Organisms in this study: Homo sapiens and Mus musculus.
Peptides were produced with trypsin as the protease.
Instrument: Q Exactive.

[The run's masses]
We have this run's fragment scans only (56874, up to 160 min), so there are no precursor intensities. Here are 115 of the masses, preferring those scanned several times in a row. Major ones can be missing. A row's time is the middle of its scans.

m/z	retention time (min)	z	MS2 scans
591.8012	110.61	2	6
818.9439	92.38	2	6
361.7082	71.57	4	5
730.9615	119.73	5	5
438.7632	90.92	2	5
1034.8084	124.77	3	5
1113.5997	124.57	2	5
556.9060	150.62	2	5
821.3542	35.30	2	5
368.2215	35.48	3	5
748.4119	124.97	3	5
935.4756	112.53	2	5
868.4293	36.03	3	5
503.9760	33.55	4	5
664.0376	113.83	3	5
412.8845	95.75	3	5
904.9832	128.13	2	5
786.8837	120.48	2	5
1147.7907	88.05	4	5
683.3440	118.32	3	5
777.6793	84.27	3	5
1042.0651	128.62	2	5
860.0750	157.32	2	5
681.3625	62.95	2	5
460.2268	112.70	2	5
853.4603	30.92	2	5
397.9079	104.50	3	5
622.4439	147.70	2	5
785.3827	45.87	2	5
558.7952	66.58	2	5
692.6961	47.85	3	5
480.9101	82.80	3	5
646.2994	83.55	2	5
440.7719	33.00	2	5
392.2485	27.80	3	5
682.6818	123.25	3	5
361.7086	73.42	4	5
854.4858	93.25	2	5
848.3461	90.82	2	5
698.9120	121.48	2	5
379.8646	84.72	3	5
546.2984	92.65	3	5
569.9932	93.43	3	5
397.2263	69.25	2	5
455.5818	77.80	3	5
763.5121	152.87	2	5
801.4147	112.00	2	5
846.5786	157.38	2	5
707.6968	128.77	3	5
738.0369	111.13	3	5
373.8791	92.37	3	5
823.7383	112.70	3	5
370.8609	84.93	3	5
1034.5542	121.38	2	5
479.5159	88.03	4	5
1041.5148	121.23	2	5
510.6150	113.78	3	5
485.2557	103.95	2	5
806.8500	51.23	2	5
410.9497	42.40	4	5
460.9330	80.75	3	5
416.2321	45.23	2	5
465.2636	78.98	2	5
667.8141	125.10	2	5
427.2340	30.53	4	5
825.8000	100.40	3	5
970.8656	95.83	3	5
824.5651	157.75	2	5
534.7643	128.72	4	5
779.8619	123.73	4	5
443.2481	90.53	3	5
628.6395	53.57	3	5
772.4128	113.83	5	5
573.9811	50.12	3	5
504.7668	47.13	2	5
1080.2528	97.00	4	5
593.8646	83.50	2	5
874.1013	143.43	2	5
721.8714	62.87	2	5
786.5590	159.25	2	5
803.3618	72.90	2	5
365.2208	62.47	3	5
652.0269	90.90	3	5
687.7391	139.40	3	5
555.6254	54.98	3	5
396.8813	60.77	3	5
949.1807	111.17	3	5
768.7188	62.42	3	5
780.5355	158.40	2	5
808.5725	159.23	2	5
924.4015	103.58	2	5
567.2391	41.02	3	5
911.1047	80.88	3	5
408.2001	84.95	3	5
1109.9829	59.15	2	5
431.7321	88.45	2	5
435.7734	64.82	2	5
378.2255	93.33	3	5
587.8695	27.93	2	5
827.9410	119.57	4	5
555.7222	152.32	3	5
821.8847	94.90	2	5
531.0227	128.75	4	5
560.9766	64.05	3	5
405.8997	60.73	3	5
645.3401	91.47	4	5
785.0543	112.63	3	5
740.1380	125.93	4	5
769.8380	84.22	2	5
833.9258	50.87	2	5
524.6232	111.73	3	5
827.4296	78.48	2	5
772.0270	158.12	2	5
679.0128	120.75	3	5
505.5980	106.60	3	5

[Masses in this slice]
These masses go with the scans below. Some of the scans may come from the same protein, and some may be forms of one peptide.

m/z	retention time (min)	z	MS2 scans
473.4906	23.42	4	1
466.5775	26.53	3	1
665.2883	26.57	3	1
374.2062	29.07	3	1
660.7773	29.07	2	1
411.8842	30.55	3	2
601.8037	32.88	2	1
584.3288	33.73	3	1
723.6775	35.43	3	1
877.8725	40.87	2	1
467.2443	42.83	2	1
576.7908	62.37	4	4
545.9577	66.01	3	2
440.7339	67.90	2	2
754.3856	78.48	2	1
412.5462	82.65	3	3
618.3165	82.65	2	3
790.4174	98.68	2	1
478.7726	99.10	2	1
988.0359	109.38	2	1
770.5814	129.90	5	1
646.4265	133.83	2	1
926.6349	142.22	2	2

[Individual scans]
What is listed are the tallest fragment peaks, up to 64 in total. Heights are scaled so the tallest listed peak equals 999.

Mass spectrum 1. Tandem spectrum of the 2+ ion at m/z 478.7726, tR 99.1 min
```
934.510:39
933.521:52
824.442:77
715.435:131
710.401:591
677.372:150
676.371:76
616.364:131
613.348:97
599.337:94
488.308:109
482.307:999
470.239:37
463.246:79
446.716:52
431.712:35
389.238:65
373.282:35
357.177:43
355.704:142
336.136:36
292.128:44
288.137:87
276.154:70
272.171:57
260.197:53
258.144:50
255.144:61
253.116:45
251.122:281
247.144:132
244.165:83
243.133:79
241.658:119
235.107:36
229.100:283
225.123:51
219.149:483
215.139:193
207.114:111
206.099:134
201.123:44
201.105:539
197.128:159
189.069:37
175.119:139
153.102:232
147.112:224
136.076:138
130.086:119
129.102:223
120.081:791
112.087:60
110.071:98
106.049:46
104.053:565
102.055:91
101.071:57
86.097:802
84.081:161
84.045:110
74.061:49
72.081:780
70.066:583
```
What it could be: {"VFPMPLPR": 0.99}
Protein: Condensin complex subunit 2 (NCAPH, Q15003)
Annotated peaks: y4 482.307; Imm-L/I 86.097; Imm-F 120.081; Imm-V 72.081; y6 710.401; Imm-P 70.066; Imm-M 104.053; int(PM-CO) 201.105; a2 219.149; int(PM) 229.100; y6++ 355.704; y1 175.119; b2 247.144; y4++ 241.658; y5 613.348; y2-NH3 255.144; Imm-R-NH3 112.087; y2 272.171
Likely interfering peptide: MFGMVLEK, charge 2, m/z 477.74; its peaks: y1 147.112; y2 276.154; b3 336.136; y3 389.238; y4 488.308; y6 676.371

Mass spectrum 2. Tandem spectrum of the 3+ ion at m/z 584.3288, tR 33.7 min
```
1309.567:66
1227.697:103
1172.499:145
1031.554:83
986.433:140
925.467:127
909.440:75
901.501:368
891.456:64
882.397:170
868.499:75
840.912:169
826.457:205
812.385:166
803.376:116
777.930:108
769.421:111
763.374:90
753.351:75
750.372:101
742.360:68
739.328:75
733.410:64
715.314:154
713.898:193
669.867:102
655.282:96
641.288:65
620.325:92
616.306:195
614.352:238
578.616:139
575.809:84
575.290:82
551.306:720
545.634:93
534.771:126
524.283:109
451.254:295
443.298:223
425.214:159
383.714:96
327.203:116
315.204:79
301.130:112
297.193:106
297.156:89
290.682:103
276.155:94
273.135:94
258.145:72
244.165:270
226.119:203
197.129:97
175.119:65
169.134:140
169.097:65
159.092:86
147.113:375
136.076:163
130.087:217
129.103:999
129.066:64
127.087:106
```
What it could be: {"VPQAQPTKPALKSEEK": 0.99}
Protein: Double-stranded RNA-binding protein Staufen homolog 1 (STAU1, O95793)
Annotated peaks: y1-H2O 129.103; y15+++ 551.306; y1 147.113; y8 901.501; y8++ 451.254; y11++ 614.352; y1-NH3 130.087; y15++ 826.457; y13++ 713.898; int(PQAQ) 425.214; a2 169.134; int(PTK) 327.203; y14-NH3++ 769.421; b5 524.283; y14++ 777.930; a3 297.193; y11 1227.697; y12-NH3++ 669.867; b2 197.129; y2 276.155; y5 620.325; int(PQA) 297.156; y2-H2O 258.145; y6 733.410
Likely interfering peptide: AGGDRVWEDGEHPAKK, charge 3, m/z 584.62; its peaks: b2 129.066; y4 443.298; b7 742.360; b9 986.433; b11 1172.499

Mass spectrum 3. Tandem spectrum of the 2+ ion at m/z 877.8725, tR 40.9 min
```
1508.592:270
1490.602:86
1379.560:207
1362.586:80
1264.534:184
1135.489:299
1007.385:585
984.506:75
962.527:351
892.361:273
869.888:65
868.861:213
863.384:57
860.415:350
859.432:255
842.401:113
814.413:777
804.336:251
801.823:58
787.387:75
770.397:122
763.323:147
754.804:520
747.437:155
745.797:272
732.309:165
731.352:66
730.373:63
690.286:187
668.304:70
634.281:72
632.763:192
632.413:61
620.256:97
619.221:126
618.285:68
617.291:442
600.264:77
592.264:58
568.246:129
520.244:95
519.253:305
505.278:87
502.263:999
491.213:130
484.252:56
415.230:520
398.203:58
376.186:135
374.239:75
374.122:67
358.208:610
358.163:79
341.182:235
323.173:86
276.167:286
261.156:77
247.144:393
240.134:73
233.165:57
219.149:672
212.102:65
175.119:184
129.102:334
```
What it could be: {"FVEDEKDEEDNETR": 0.99}
Protein: Leucine-rich repeat-containing protein 1 (LRRC1, Q9BTT6)
Annotated peaks: a2 219.149; y8 1007.385; y12++ 754.804; b2 247.144; y4 519.253; y9 1135.489; y2 276.167; y7 892.361; y12-H2O++ 745.797; y12 1508.592; y13++ 804.336; prec-H2O++ 868.861; y11 1379.560; y10++ 632.763; y11++ 690.286; y1 175.119; y10 1264.534; y6 763.323; b3 376.186; b4 491.213; y9++ 568.246; b5 620.256; y12-H2O 1490.602; y5 634.281; int(EDE) 374.122; a5 592.264; b7 863.384

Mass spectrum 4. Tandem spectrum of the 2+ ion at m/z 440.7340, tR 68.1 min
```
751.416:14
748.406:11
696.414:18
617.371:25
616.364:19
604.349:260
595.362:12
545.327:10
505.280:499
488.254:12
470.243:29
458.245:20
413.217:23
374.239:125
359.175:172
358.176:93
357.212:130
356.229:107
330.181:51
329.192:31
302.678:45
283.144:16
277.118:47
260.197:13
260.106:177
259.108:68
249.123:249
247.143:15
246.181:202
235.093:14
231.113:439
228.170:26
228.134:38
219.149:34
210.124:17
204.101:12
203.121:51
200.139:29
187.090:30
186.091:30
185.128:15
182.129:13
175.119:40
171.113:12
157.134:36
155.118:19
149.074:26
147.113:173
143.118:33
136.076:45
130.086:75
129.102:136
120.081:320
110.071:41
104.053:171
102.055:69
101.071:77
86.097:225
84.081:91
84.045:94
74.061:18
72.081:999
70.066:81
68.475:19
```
What it could be: {"EFVMQVK": 0.99}
Protein: Double-stranded RNA-binding protein Staufen homolog 1 (STAU1, O95793) (or a close relative)
Annotated peaks: Imm-V 72.081; y4 505.280; Imm-F 120.081; y5 604.349; a2 249.123; y2 246.181; int(MQ) 260.106; y1 147.113; int(VMQ) 359.175; Imm-M 104.053; y1-H2O 129.102; y3-NH3 357.212; y3 374.239; y3-H2O 356.229; Imm-E-H2O 84.045; b3-H2O 358.176; Imm-K-NH3 84.081; Imm-Q 101.071; y1-NH3 130.086; a1 102.055; b2-H2O 259.108; b2 277.118; y5++ 302.678; int(QV) 228.134; int(FV-CO) 219.149; int(QV-CO) 200.139; y2-H2O 228.170; int(VMQV) 458.245; int(FV) 247.143; y6 751.416; y4-NH3 488.254

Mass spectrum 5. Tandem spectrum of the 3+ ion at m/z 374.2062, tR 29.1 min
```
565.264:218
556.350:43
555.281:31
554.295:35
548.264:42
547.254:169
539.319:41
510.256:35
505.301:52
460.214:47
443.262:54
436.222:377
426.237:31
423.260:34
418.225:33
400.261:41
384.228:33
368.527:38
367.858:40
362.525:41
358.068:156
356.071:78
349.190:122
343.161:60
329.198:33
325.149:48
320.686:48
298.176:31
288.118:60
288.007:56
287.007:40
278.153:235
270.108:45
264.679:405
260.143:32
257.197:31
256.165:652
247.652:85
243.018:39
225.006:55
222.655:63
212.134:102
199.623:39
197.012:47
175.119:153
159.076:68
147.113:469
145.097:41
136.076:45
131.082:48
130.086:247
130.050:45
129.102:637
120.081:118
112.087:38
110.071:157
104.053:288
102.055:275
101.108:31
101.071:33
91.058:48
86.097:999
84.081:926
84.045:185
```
What it could be: {"KKDALESAMK": 0.99}
Protein: Protein transport protein Sec16A (SEC16A, O15027)
Annotated peaks: Imm-L/I 86.097; Imm-K-NH3 84.081; b2++ 129.102; y1 147.113; y4 436.222; Imm-M 104.053; Imm-E 102.055; y1-NH3 130.086; y2 278.153; y5 565.264; Imm-E-H2O 84.045; y5-H2O 547.254; y3 349.190; int(SA) 159.076; int(ESA) 288.118; b4 443.262; int(SA-CO) 131.082; int(ESA-H2O) 270.108; b5 556.350; b5-NH3 539.319; prec-NH3+++ 368.527; y2-H2O 260.143; a1 101.108; b4-NH3 426.237; b2 257.197

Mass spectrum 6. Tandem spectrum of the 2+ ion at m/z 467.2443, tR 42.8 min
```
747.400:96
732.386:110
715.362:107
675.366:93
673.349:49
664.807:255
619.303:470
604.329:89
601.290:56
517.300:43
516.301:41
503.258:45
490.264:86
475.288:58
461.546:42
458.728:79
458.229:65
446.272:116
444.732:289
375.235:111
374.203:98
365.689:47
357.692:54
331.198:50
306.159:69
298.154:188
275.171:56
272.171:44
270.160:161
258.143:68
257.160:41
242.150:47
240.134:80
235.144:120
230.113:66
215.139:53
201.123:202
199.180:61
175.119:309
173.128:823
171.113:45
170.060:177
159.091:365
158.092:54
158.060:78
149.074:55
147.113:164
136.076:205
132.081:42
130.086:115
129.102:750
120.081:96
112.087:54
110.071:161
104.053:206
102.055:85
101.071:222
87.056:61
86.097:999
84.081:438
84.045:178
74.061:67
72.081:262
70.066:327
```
What it could be: {"WKEDLSR": 0.99}
Protein: Ribosome biogenesis protein BMS1 homolog (BMS1, Q14692)
Annotated peaks: Imm-L/I 86.097; y5 619.303; Imm-K-NH3 84.081; Imm-W 159.091; y1 175.119; b2-NH3 298.154; Imm-E-H2O 84.045; y3 375.235; y6++ 374.203; y6 747.400; y4 490.264; Imm-E 102.055; prec-NH3++ 458.728; y5-H2O 601.290; y1-NH3 158.092; Imm-R-NH3 112.087; y6-NH3++ 365.689

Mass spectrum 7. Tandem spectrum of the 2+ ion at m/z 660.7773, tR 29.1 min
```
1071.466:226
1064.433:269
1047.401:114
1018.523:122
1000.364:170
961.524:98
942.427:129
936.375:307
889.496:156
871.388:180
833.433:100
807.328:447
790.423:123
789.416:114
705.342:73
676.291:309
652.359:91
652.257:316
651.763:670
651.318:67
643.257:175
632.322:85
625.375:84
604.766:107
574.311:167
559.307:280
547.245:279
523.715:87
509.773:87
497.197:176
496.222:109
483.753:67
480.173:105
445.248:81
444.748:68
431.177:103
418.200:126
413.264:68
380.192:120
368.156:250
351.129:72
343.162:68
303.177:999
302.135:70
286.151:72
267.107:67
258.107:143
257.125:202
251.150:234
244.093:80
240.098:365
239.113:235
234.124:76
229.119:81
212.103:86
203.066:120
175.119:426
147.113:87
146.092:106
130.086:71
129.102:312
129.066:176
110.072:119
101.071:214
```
What it could be: {"QQQEMEEDQR": 0.99}
Protein: Focal adhesion kinase 1 (PTK2, Q05397)
Annotated peaks: y2 303.177; y6 807.328; y1 175.119; b2-NH3 240.098; y5 676.291; y7 936.375; y4 547.245; y8 1064.433; b3-NH3 368.156; b2-H2O 239.113; a1 101.071; b2 257.125; b4-NH3 497.197; b8-H2O 1000.364; int(QE) 258.107; y8-NH3 1047.401; y8-H2O++ 523.715; int(DQ) 244.093; y2-NH3 286.151

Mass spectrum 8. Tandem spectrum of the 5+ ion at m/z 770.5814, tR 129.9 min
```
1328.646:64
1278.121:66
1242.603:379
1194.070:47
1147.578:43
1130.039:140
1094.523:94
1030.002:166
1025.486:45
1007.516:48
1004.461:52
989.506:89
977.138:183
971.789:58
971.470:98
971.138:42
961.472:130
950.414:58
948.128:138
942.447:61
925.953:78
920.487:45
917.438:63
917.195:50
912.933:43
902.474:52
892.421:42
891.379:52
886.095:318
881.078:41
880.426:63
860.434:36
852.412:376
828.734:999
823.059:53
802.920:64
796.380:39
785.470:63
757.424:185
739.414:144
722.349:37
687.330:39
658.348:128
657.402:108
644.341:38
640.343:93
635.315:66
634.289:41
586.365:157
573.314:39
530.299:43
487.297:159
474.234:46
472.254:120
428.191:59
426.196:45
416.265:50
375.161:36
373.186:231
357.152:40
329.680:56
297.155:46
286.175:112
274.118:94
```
What it could be: no confident match

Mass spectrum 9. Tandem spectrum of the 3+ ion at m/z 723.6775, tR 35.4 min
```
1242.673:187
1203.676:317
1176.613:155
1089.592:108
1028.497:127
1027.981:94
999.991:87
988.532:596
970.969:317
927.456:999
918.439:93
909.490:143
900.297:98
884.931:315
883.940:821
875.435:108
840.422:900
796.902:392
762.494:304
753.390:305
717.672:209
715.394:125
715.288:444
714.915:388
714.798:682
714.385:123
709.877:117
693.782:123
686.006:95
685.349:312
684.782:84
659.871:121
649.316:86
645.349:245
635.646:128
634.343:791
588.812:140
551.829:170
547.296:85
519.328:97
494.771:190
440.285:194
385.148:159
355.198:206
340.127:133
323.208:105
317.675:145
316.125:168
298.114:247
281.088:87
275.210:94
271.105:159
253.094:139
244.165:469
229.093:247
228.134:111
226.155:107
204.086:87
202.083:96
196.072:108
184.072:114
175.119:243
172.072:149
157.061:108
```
What it could be: {"GGGGSSSSSSELSTPEKPPHQR": 0.99}
Protein: Hamartin (TSC1, Q92574)
Annotated peaks: y17++ 927.456; y15++ 840.422; y16++ 883.940; y5 634.343; y8 988.532; y14++ 796.902; y18++ 970.969; y13++ 753.390; b4 229.093; b5-H2O 298.114; y11++ 645.349; y1 175.119; prec-H2O+++ 717.672; int(PEK) 355.198; y8++ 494.771; b5 316.125; b6-H2O 385.148; y10 1176.613; b3 172.072; y5++ 317.675; y10++ 588.812; y12++ 709.877; int(GGS-H2O) 184.072; y9 1089.592; int(KP) 226.155; int(KPP) 323.208; int(GGS) 202.083; y20++ 1027.981; y17-H2O++ 918.439

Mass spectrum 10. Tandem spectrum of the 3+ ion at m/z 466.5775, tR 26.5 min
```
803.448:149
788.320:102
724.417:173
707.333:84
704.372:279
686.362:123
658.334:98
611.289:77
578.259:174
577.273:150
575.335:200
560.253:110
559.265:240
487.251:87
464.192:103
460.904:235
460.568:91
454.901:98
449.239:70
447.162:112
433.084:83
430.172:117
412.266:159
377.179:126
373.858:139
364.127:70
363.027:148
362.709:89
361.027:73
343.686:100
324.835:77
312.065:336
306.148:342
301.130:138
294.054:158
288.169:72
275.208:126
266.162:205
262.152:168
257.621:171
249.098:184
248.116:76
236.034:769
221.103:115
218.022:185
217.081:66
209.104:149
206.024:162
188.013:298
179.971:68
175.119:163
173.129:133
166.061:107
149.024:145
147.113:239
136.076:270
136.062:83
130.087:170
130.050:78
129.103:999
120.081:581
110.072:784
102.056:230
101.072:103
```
What it could be: {"QHDTLVEYHKK": 0.99}
Protein: 1,25-dihydroxyvitamin D(3) 24-hydroxylase, mitochondrial (CYP24A1, Q07973)
Annotated peaks: y1-H2O 129.103; Imm-H 110.072; y5 704.372; Imm-Y 136.076; y1 147.113; prec-NH3+++ 460.904; Imm-E 102.056; y4 575.335; b2-NH3 249.098; b5-NH3 578.259; y1-NH3 130.087; y3 412.266; b5-H2O 577.273; y6 803.448; y2 275.208; y5-H2O 686.362; int(EYH) 430.172; b4-H2O 464.192; a1 101.072; y5-H2O++ 343.686; prec-H2O+++ 460.568; b2-H2O 248.116; y4++ 288.169; b3-NH3 364.127

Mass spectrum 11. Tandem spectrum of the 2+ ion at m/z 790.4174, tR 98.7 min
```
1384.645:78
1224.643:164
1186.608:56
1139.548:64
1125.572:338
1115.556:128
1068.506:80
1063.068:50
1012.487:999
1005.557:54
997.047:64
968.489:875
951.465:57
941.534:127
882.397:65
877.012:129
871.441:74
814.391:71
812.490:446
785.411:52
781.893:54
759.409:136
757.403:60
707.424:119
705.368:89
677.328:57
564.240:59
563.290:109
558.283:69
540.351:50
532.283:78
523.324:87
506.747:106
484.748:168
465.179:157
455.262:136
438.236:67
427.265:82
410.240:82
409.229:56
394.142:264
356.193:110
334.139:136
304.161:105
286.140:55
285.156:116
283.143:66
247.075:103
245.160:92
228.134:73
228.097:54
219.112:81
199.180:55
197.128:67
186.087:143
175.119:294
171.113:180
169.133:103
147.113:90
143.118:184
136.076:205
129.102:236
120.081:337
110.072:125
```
What it could be: {"GIGQVLPTHLMEER": 0.99}
Protein: Focal adhesion kinase 1 (PTK2, Q05397)
Annotated peaks: y8 1012.487; y9 1125.572; y1 175.119; a2 143.118; b2 171.113; y10 1224.643; b5 455.262; Imm-H 110.072; int(GQV) 285.156; b4 356.193; y9++ 563.290; y8++ 506.747; y2 304.161; y12++ 705.368; a5 427.265; b3 228.134; y6 814.391; b5-NH3 438.236; y4 564.240; y5 677.328

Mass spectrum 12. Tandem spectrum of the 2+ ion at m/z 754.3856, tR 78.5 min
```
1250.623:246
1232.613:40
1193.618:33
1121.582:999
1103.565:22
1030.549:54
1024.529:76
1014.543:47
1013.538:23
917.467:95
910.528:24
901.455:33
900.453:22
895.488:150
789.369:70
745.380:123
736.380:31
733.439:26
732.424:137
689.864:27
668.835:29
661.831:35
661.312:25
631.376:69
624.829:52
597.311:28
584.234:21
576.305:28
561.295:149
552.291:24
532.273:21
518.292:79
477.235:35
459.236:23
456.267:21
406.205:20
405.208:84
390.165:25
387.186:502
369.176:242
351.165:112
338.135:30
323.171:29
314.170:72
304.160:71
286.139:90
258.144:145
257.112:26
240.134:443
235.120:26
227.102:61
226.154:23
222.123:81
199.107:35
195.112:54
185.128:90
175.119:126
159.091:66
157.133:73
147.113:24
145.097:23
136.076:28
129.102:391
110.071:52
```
What it could be: {"EKEPEYTLLTER": 0.99}
Protein: Double-stranded RNA-binding protein Staufen homolog 1 (STAU1, O95793)
Annotated peaks: y9 1121.582; b3 387.186; b2-H2O 240.134; y10 1250.623; b3-H2O 369.176; y7 895.488; y9++ 561.295; b2 258.144; y6 732.424; y1 175.119; prec-H2O++ 745.380; y3 405.208; y4 518.292; y8 1024.529; y2 304.160; y5 631.376; int(EP) 227.102; y10-H2O 1232.613; int(EP-CO) 199.107; Imm-Y 136.076; y11++ 689.864; int(PEY) 390.165; b9 1103.565

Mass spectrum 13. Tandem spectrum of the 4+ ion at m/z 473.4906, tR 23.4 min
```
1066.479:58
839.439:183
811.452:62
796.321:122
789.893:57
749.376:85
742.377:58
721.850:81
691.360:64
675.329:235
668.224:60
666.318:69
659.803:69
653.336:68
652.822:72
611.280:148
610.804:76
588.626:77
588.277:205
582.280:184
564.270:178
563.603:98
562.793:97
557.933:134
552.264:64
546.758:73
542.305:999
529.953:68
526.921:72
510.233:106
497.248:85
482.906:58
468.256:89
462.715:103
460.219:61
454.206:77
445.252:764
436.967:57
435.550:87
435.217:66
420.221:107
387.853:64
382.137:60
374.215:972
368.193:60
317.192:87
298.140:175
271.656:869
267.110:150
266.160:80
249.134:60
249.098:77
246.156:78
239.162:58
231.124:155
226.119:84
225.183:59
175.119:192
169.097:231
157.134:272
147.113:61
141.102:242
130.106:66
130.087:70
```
What it could be: {"KHEDGGGDKKPAEPAGAAR": 0.99}
Protein: Sperm-associated antigen 1 (SPAG1, Q07617)
Annotated peaks: y6 542.305; y4 374.215; y6++ 271.656; y5 445.252; int(PA-CO) 141.102; b13++ 675.329; int(PA) 169.097; y18+++ 588.277; y1 175.119; y9 839.439; int(PAE) 298.140; int(HE) 267.110; b8 796.321; y9++ 420.221; b4 510.233; b9++ 462.715; y3 317.192; int(PAG) 226.119; b2 266.160; y2 246.156; int(HE-H2O) 249.098; b9-NH3++ 454.206; b12++ 610.804; b13-H2O++ 666.318; y7-H2O 653.336; y15++ 691.360; int(PAGAA) 368.193; int(HED) 382.137; b2-NH3 249.134; b14+++ 482.906; y8 742.377

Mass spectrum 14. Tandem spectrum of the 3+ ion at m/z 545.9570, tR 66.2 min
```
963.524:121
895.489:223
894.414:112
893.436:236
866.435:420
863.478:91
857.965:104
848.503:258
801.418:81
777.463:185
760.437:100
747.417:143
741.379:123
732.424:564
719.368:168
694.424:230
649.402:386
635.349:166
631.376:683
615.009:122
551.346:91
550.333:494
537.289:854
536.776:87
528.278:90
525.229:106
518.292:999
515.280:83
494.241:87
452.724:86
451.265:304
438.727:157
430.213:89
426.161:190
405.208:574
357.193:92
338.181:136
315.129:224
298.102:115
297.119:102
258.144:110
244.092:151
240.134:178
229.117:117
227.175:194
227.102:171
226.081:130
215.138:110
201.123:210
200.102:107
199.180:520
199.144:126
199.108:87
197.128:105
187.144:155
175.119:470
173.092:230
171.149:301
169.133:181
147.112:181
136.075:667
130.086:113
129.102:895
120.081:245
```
Relative to scan 12, this peptide measures about 128.09 Da heavier. Shared peaks include that scan's y1, y3, y4, y5, y6 and y7. Shifted by that mass: scan 12's b3 to 515.280 (b4 here).
What it could be: {"KEKEPEYTLLTER": 0.99}
Protein: Double-stranded RNA-binding protein Staufen homolog 1 (STAU1, O95793)
Annotated peaks: y4 518.292; y5 631.376; Imm-Y 136.075; y3 405.208; y6 732.424; y1 175.119; y7 895.489; b2-H2O 240.134; b6 741.379; b2 258.144; b8-H2O++ 494.241; b7++ 452.724; b4 515.280

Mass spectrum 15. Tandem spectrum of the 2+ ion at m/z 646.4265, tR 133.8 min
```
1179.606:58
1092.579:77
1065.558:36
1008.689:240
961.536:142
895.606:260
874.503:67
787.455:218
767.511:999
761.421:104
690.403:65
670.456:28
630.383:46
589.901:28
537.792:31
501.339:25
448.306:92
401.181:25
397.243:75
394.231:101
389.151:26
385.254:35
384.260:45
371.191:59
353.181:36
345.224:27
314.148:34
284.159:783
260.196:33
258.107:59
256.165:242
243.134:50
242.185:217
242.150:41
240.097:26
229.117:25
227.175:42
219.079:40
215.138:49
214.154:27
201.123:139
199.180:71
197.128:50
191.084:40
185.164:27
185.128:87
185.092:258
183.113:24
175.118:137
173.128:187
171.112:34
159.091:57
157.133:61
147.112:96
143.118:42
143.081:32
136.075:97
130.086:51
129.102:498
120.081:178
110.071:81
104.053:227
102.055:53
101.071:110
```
What it could be: {"[Acetyl]-AAVLKPVLLGLR": 0.99}
Protein: Programmed cell death protein 2-like (PDCD2L, Q9BRP1)
Annotated peaks: y7 767.511; b3 284.159; y8 895.606; b2 185.092; a3 256.165; y9 1008.689; int(LK) 242.185; y1 175.118; y8++ 448.306; b4 397.243; int(LL-CO) 199.180; int(PV) 197.128; y7++ 384.260; int(AV-CO) 143.118; int(LL) 227.175; int(AV) 171.112; y6 670.456; y11++ 589.901; y3 345.224
Likely interfering peptide: LSMSLMEQLLK, charge 2, m/z 646.85; its peaks: y1 147.112; b2 201.123; y2 260.196; y4 501.339; y5 630.383; y6 761.421; y7 874.503; y8 961.536; y9 1092.579; y10 1179.606

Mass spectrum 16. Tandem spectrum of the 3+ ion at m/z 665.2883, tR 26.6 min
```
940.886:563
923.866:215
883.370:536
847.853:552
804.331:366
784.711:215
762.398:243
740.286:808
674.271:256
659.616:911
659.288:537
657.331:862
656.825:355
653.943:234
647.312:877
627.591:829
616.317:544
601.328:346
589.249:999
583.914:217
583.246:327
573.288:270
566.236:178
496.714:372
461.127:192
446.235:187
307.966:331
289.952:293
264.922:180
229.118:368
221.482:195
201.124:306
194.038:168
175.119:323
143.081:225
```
What it could be: {"IDASKNEEDEGHSNSSPR plus a sodium ion in place of a proton (+21.982 Da), site not determined": 0.90}
Protein: Heterogeneous nuclear ribonucleoprotein D0 (HNRNPD, Q14103)
Annotated peaks: y16+++ 589.249; prec-NH3+++ 659.616; y6 647.312; y17+++ 627.591; y13++ 740.286; y17++ 940.886; y15++ 847.853; prec-H2O+++ 659.288; y16++ 883.370; y9++ 496.714; b2 229.118; y14++ 804.331; y1 175.119; a2 201.124; b12++ 674.271; y4 446.235

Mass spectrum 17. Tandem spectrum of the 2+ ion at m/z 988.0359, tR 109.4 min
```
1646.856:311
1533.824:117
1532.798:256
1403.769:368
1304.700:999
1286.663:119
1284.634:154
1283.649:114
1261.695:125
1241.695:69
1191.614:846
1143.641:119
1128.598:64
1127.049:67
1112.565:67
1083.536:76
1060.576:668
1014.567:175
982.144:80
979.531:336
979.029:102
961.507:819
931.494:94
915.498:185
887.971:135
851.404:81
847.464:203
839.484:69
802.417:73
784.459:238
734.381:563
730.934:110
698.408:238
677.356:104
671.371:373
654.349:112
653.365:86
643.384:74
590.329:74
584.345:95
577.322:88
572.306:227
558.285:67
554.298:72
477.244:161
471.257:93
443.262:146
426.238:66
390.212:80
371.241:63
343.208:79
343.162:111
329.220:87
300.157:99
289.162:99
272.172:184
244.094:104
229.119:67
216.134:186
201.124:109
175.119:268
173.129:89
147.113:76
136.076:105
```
What it could be: {"LSKNEVLMVNIGSLSTGGR": 0.99}
Protein: Eukaryotic translation initiation factor 2 subunit 3 (EIF2S3, P41091) (or a close relative)
Annotated peaks: y13 1304.700; y12 1191.614; y10 961.507; y11 1060.576; y8 734.381; b6 671.371; y14 1403.769; prec-NH3++ 979.531; y16 1646.856; y1 175.119; y15 1532.798; b7 784.459; b5 572.306; y9 847.464; int(SK) 216.134; b8 915.498; b9 1014.567; y5 477.244; b4 443.262; y17++ 887.971; b6-NH3 654.349; int(NEV) 343.162; b2 201.124; int(NE) 244.094; y7 677.356; prec-H2O++ 979.029; y3 289.162; y18++ 931.494; int(KNEV) 471.257; a2 173.129; b3 329.220; b6-H2O 653.365; y4 390.212; y6 590.329; b5-H2O 554.298; b11 1241.695; int(EV) 229.119; b4-NH3 426.238

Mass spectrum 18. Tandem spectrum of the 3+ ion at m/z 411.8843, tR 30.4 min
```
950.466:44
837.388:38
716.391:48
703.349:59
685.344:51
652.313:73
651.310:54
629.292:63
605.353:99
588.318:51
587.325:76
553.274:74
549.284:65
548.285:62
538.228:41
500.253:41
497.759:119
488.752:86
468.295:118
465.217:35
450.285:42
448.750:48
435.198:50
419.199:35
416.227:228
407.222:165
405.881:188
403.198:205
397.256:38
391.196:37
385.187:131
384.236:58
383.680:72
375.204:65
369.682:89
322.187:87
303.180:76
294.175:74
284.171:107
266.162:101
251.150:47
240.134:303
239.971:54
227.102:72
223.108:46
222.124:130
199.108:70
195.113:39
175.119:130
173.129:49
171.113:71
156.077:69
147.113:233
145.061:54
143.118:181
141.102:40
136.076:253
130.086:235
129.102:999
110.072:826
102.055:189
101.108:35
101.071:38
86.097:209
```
What it could be: {"[Gln->pyro-Glu]-QKYPEHAIHK": 0.99}
Protein: DNA replication licensing factor MCM5 (MCM5, P33992)
Annotated peaks: y1-H2O 129.102; Imm-H 110.072; b2 240.134; Imm-Y 136.076; y1-NH3 130.086; y1 147.113; y7++ 416.227; Imm-L/I 86.097; b3 403.198; Imm-E 102.055; prec-H2O+++ 405.881; y7-H2O++ 407.222; b3-H2O 385.187; b2-H2O 222.124; y8++ 497.759; y4 468.295; y2 284.171; y2-H2O 266.162; y5 605.353; int(HAI) 322.187; y8-H2O++ 488.752; y5++ 303.180; int(PE) 227.102; b6++ 383.680; int(PE-CO) 199.108; a3 375.204; b5 629.292; int(PEHAI) 548.285; int(PEHAIH) 685.344; int(PEHA) 435.198; y6-H2O 716.391; int(IH) 251.150; b2-NH3 223.108; b8 950.466; y4-H2O 450.285; b4 500.253; y3 397.256; Imm-Q 101.071; b7 837.388; Imm-K 101.108; b7++ 419.199

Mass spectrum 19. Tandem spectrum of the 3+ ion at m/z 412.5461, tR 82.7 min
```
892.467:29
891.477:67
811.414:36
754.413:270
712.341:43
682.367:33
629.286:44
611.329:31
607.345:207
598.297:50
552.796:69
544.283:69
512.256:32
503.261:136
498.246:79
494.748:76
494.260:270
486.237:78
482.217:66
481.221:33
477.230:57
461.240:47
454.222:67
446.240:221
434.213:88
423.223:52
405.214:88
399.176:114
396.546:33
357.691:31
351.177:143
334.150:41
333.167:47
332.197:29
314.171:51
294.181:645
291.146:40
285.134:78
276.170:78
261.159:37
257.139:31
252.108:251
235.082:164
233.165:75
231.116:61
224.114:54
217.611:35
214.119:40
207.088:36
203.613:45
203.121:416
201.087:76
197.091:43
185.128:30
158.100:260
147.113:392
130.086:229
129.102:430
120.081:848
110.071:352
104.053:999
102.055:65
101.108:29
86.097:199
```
What it could be: {"MVNHFIAEFK": 0.99}
Protein: Heat shock cognate 71 kDa protein (HSPA8, P11142)
Annotated peaks: Imm-M 104.053; Imm-F 120.081; y2 294.181; y1-H2O 129.102; a2 203.121; y1 147.113; Imm-H 110.071; y4 494.260; y6 754.413; int(NH) 252.108; y1-NH3 130.086; y7++ 446.240; y5 607.345; Imm-L/I 86.097; int(VNH) 351.177; y8++ 503.261; int(NHF) 399.176; y3-H2O 405.214; int(VNHF) 498.246; y2-H2O 276.170; int(HF) 285.134; y8-NH3++ 494.748; int(AE) 201.087; int(FI-CO) 233.165; y9++ 552.796; y9-NH3++ 544.283; y7 891.477; a4 454.222; b4 482.217; Imm-E 102.055; b2 231.116; y4-NH3 477.230; int(NH-CO) 224.114; y3 423.223; int(IAE) 314.171; int(FIAE) 461.240; b5 629.286; int(VN) 214.119; int(FI) 261.159; int(HF-CO) 257.139; int(IA) 185.128; Imm-K 101.108; int(FIA) 332.197

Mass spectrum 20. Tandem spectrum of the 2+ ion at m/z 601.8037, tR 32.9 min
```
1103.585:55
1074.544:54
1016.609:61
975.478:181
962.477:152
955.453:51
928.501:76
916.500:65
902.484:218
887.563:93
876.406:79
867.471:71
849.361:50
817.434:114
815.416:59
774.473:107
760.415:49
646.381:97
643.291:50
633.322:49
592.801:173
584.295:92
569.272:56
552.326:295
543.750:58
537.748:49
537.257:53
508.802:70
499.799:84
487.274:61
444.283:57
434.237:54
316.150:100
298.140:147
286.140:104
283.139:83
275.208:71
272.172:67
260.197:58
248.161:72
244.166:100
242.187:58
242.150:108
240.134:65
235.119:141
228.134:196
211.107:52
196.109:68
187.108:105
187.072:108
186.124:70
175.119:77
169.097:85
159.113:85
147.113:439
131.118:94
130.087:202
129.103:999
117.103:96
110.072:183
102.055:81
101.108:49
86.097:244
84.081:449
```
What it could be: {"VQVEYKGETK and a sodium ion in place of a proton (+21.982 Da), position not fixed by the fragments": 0.90}
Protein: Heat shock cognate 71 kDa protein (HSPA8, P11142) (or a close relative)
Annotated peaks: y1-H2O 129.103; Imm-K-NH3 84.081; y1 147.113; y1-NH3 130.087; b2 228.134; y8 975.478; prec-H2O++ 592.801; Imm-E 102.055; y7 876.406; y2 248.161; b2-NH3 211.107; b8 955.453; Imm-K 101.108

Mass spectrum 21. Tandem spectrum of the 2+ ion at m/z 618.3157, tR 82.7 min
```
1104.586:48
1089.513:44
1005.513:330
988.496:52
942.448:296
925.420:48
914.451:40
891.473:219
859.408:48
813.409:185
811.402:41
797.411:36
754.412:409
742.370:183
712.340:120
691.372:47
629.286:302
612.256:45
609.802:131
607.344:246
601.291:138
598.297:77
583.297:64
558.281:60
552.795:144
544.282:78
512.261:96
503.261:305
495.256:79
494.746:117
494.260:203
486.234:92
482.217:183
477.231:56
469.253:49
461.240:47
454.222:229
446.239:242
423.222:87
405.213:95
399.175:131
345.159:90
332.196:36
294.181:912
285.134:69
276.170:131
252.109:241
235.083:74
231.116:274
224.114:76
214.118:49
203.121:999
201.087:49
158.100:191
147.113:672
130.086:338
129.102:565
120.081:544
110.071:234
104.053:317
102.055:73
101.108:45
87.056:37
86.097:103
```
Same neutral mass as scan 19, at another charge and at about the same time. Shared peaks include that scan's y3, y4, y5, y6, y7, y7++, y8++ and y9++.
What it could be: {"MVNHFIAEFK": 0.99}
Protein: Heat shock cognate 71 kDa protein (HSPA8, P11142)
Annotated peaks: a2 203.121; y2 294.181; y1 147.113; y1-H2O 129.102; Imm-F 120.081; y6 754.412; y1-NH3 130.086; y8 1005.513; Imm-M 104.053; y8++ 503.261; b5 629.286; b8 942.448; b2 231.116; y5 607.344; y7++ 446.239; int(NH) 252.109; Imm-H 110.071; a4 454.222; y7 891.473; y4 494.260; b7 813.409; b4 482.217; b6 742.370; y9++ 552.795; a5 601.291; y2-H2O 276.170; int(NHF) 399.175; prec-NH3++ 609.802; y8-NH3++ 494.746; Imm-L/I 86.097; int(NHFI) 512.261; y3-H2O 405.213; b3 345.159; y3 423.222; y9-NH3++ 544.282; int(NH-CO) 224.114; Imm-E 102.055; int(HF) 285.134; y4-NH3 477.231; y8-NH3 988.496; int(HFIA) 469.253; int(VN) 214.118; int(AE) 201.087; b8-NH3 925.420; y9 1104.586; int(FIAE) 461.240; b5-NH3 612.256; Imm-K 101.108; b9 1089.513; a8 914.451; Imm-N 87.056; int(FIA) 332.196

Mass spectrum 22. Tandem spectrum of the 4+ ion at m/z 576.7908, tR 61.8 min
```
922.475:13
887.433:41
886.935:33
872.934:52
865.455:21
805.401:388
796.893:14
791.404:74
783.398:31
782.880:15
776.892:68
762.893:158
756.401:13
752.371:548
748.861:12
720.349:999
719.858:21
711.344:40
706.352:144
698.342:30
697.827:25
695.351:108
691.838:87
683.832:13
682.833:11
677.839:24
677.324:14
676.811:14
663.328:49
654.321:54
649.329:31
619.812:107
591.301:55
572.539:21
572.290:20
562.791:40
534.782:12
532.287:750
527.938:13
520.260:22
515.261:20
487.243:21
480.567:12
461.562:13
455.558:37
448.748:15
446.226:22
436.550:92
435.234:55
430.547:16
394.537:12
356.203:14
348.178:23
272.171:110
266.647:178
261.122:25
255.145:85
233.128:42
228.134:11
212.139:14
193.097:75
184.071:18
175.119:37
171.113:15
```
What it could be: unidentified

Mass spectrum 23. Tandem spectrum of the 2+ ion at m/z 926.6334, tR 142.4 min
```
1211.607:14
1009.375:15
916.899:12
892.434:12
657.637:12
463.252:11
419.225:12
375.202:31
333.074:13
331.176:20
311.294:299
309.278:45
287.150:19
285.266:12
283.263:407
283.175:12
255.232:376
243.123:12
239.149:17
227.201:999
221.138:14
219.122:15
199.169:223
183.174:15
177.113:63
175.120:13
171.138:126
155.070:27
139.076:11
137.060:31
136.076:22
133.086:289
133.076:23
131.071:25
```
What it could be: none found

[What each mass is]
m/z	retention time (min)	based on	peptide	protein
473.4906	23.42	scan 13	KHEDGGGDKKPAEPAGAAR	SPAG1
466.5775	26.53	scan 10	QHDTLVEYHKK	CYP24A1
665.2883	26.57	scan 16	IDASKNEEDEGHSNSSPR and a sodium ion in place of a proton (+21.982 Da), position not fixed by the fragments	HNRNPD
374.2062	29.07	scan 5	KKDALESAMK	SEC16A
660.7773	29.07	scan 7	QQQEMEEDQR	PTK2
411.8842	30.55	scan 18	[Gln->pyro-Glu]-QKYPEHAIHK	MCM5
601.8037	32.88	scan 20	VQVEYKGETK and a sodium ion in place of a proton (+21.982 Da), position not fixed by the fragments	HSPA8 (or a close relative)
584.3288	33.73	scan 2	VPQAQPTKPALKSEEK	STAU1
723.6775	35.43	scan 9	GGGGSSSSSSELSTPEKPPHQR	TSC1
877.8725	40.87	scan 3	FVEDEKDEEDNETR	LRRC1
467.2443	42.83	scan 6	WKEDLSR	BMS1
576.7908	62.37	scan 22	no label	-
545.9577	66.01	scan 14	KEKEPEYTLLTER	STAU1
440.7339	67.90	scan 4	EFVMQVK	STAU1 (or a close relative)
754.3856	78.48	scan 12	EKEPEYTLLTER	STAU1
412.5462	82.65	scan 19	MVNHFIAEFK	HSPA8
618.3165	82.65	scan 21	MVNHFIAEFK	HSPA8
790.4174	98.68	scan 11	GIGQVLPTHLMEER	PTK2
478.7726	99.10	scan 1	VFPMPLPR	NCAPH
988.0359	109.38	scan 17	LSKNEVLMVNIGSLSTGGR	EIF2S3 (or a close relative)
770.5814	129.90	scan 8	no label	-
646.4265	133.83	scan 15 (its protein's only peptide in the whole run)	[Acetyl]-AAVLKPVLLGLR	PDCD2L (rests on one peptide)
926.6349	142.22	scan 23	no label	-

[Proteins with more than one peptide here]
- Scans 2, 4, 12 and 14: 4 peptides of Double-stranded RNA-binding protein Staufen homolog 1 (STAU1, O95793). These scans cover residues 299-311, 318-324 and 356-371 of its 577 residues. 1 of the peptides could also come from a close relative.
- Scans 7 and 11: 2 peptides of Focal adhesion kinase 1 (PTK2, Q05397). These scans cover residues 798-811 and 815-824 of its 1052 residues.
- Scans 19, 20 and 21: 2 peptides of Heat shock cognate 71 kDa protein (HSPA8, P11142). These scans cover residues 103-112 and 237-246 of its 646 residues. 1 of the peptides could also come from a close relative.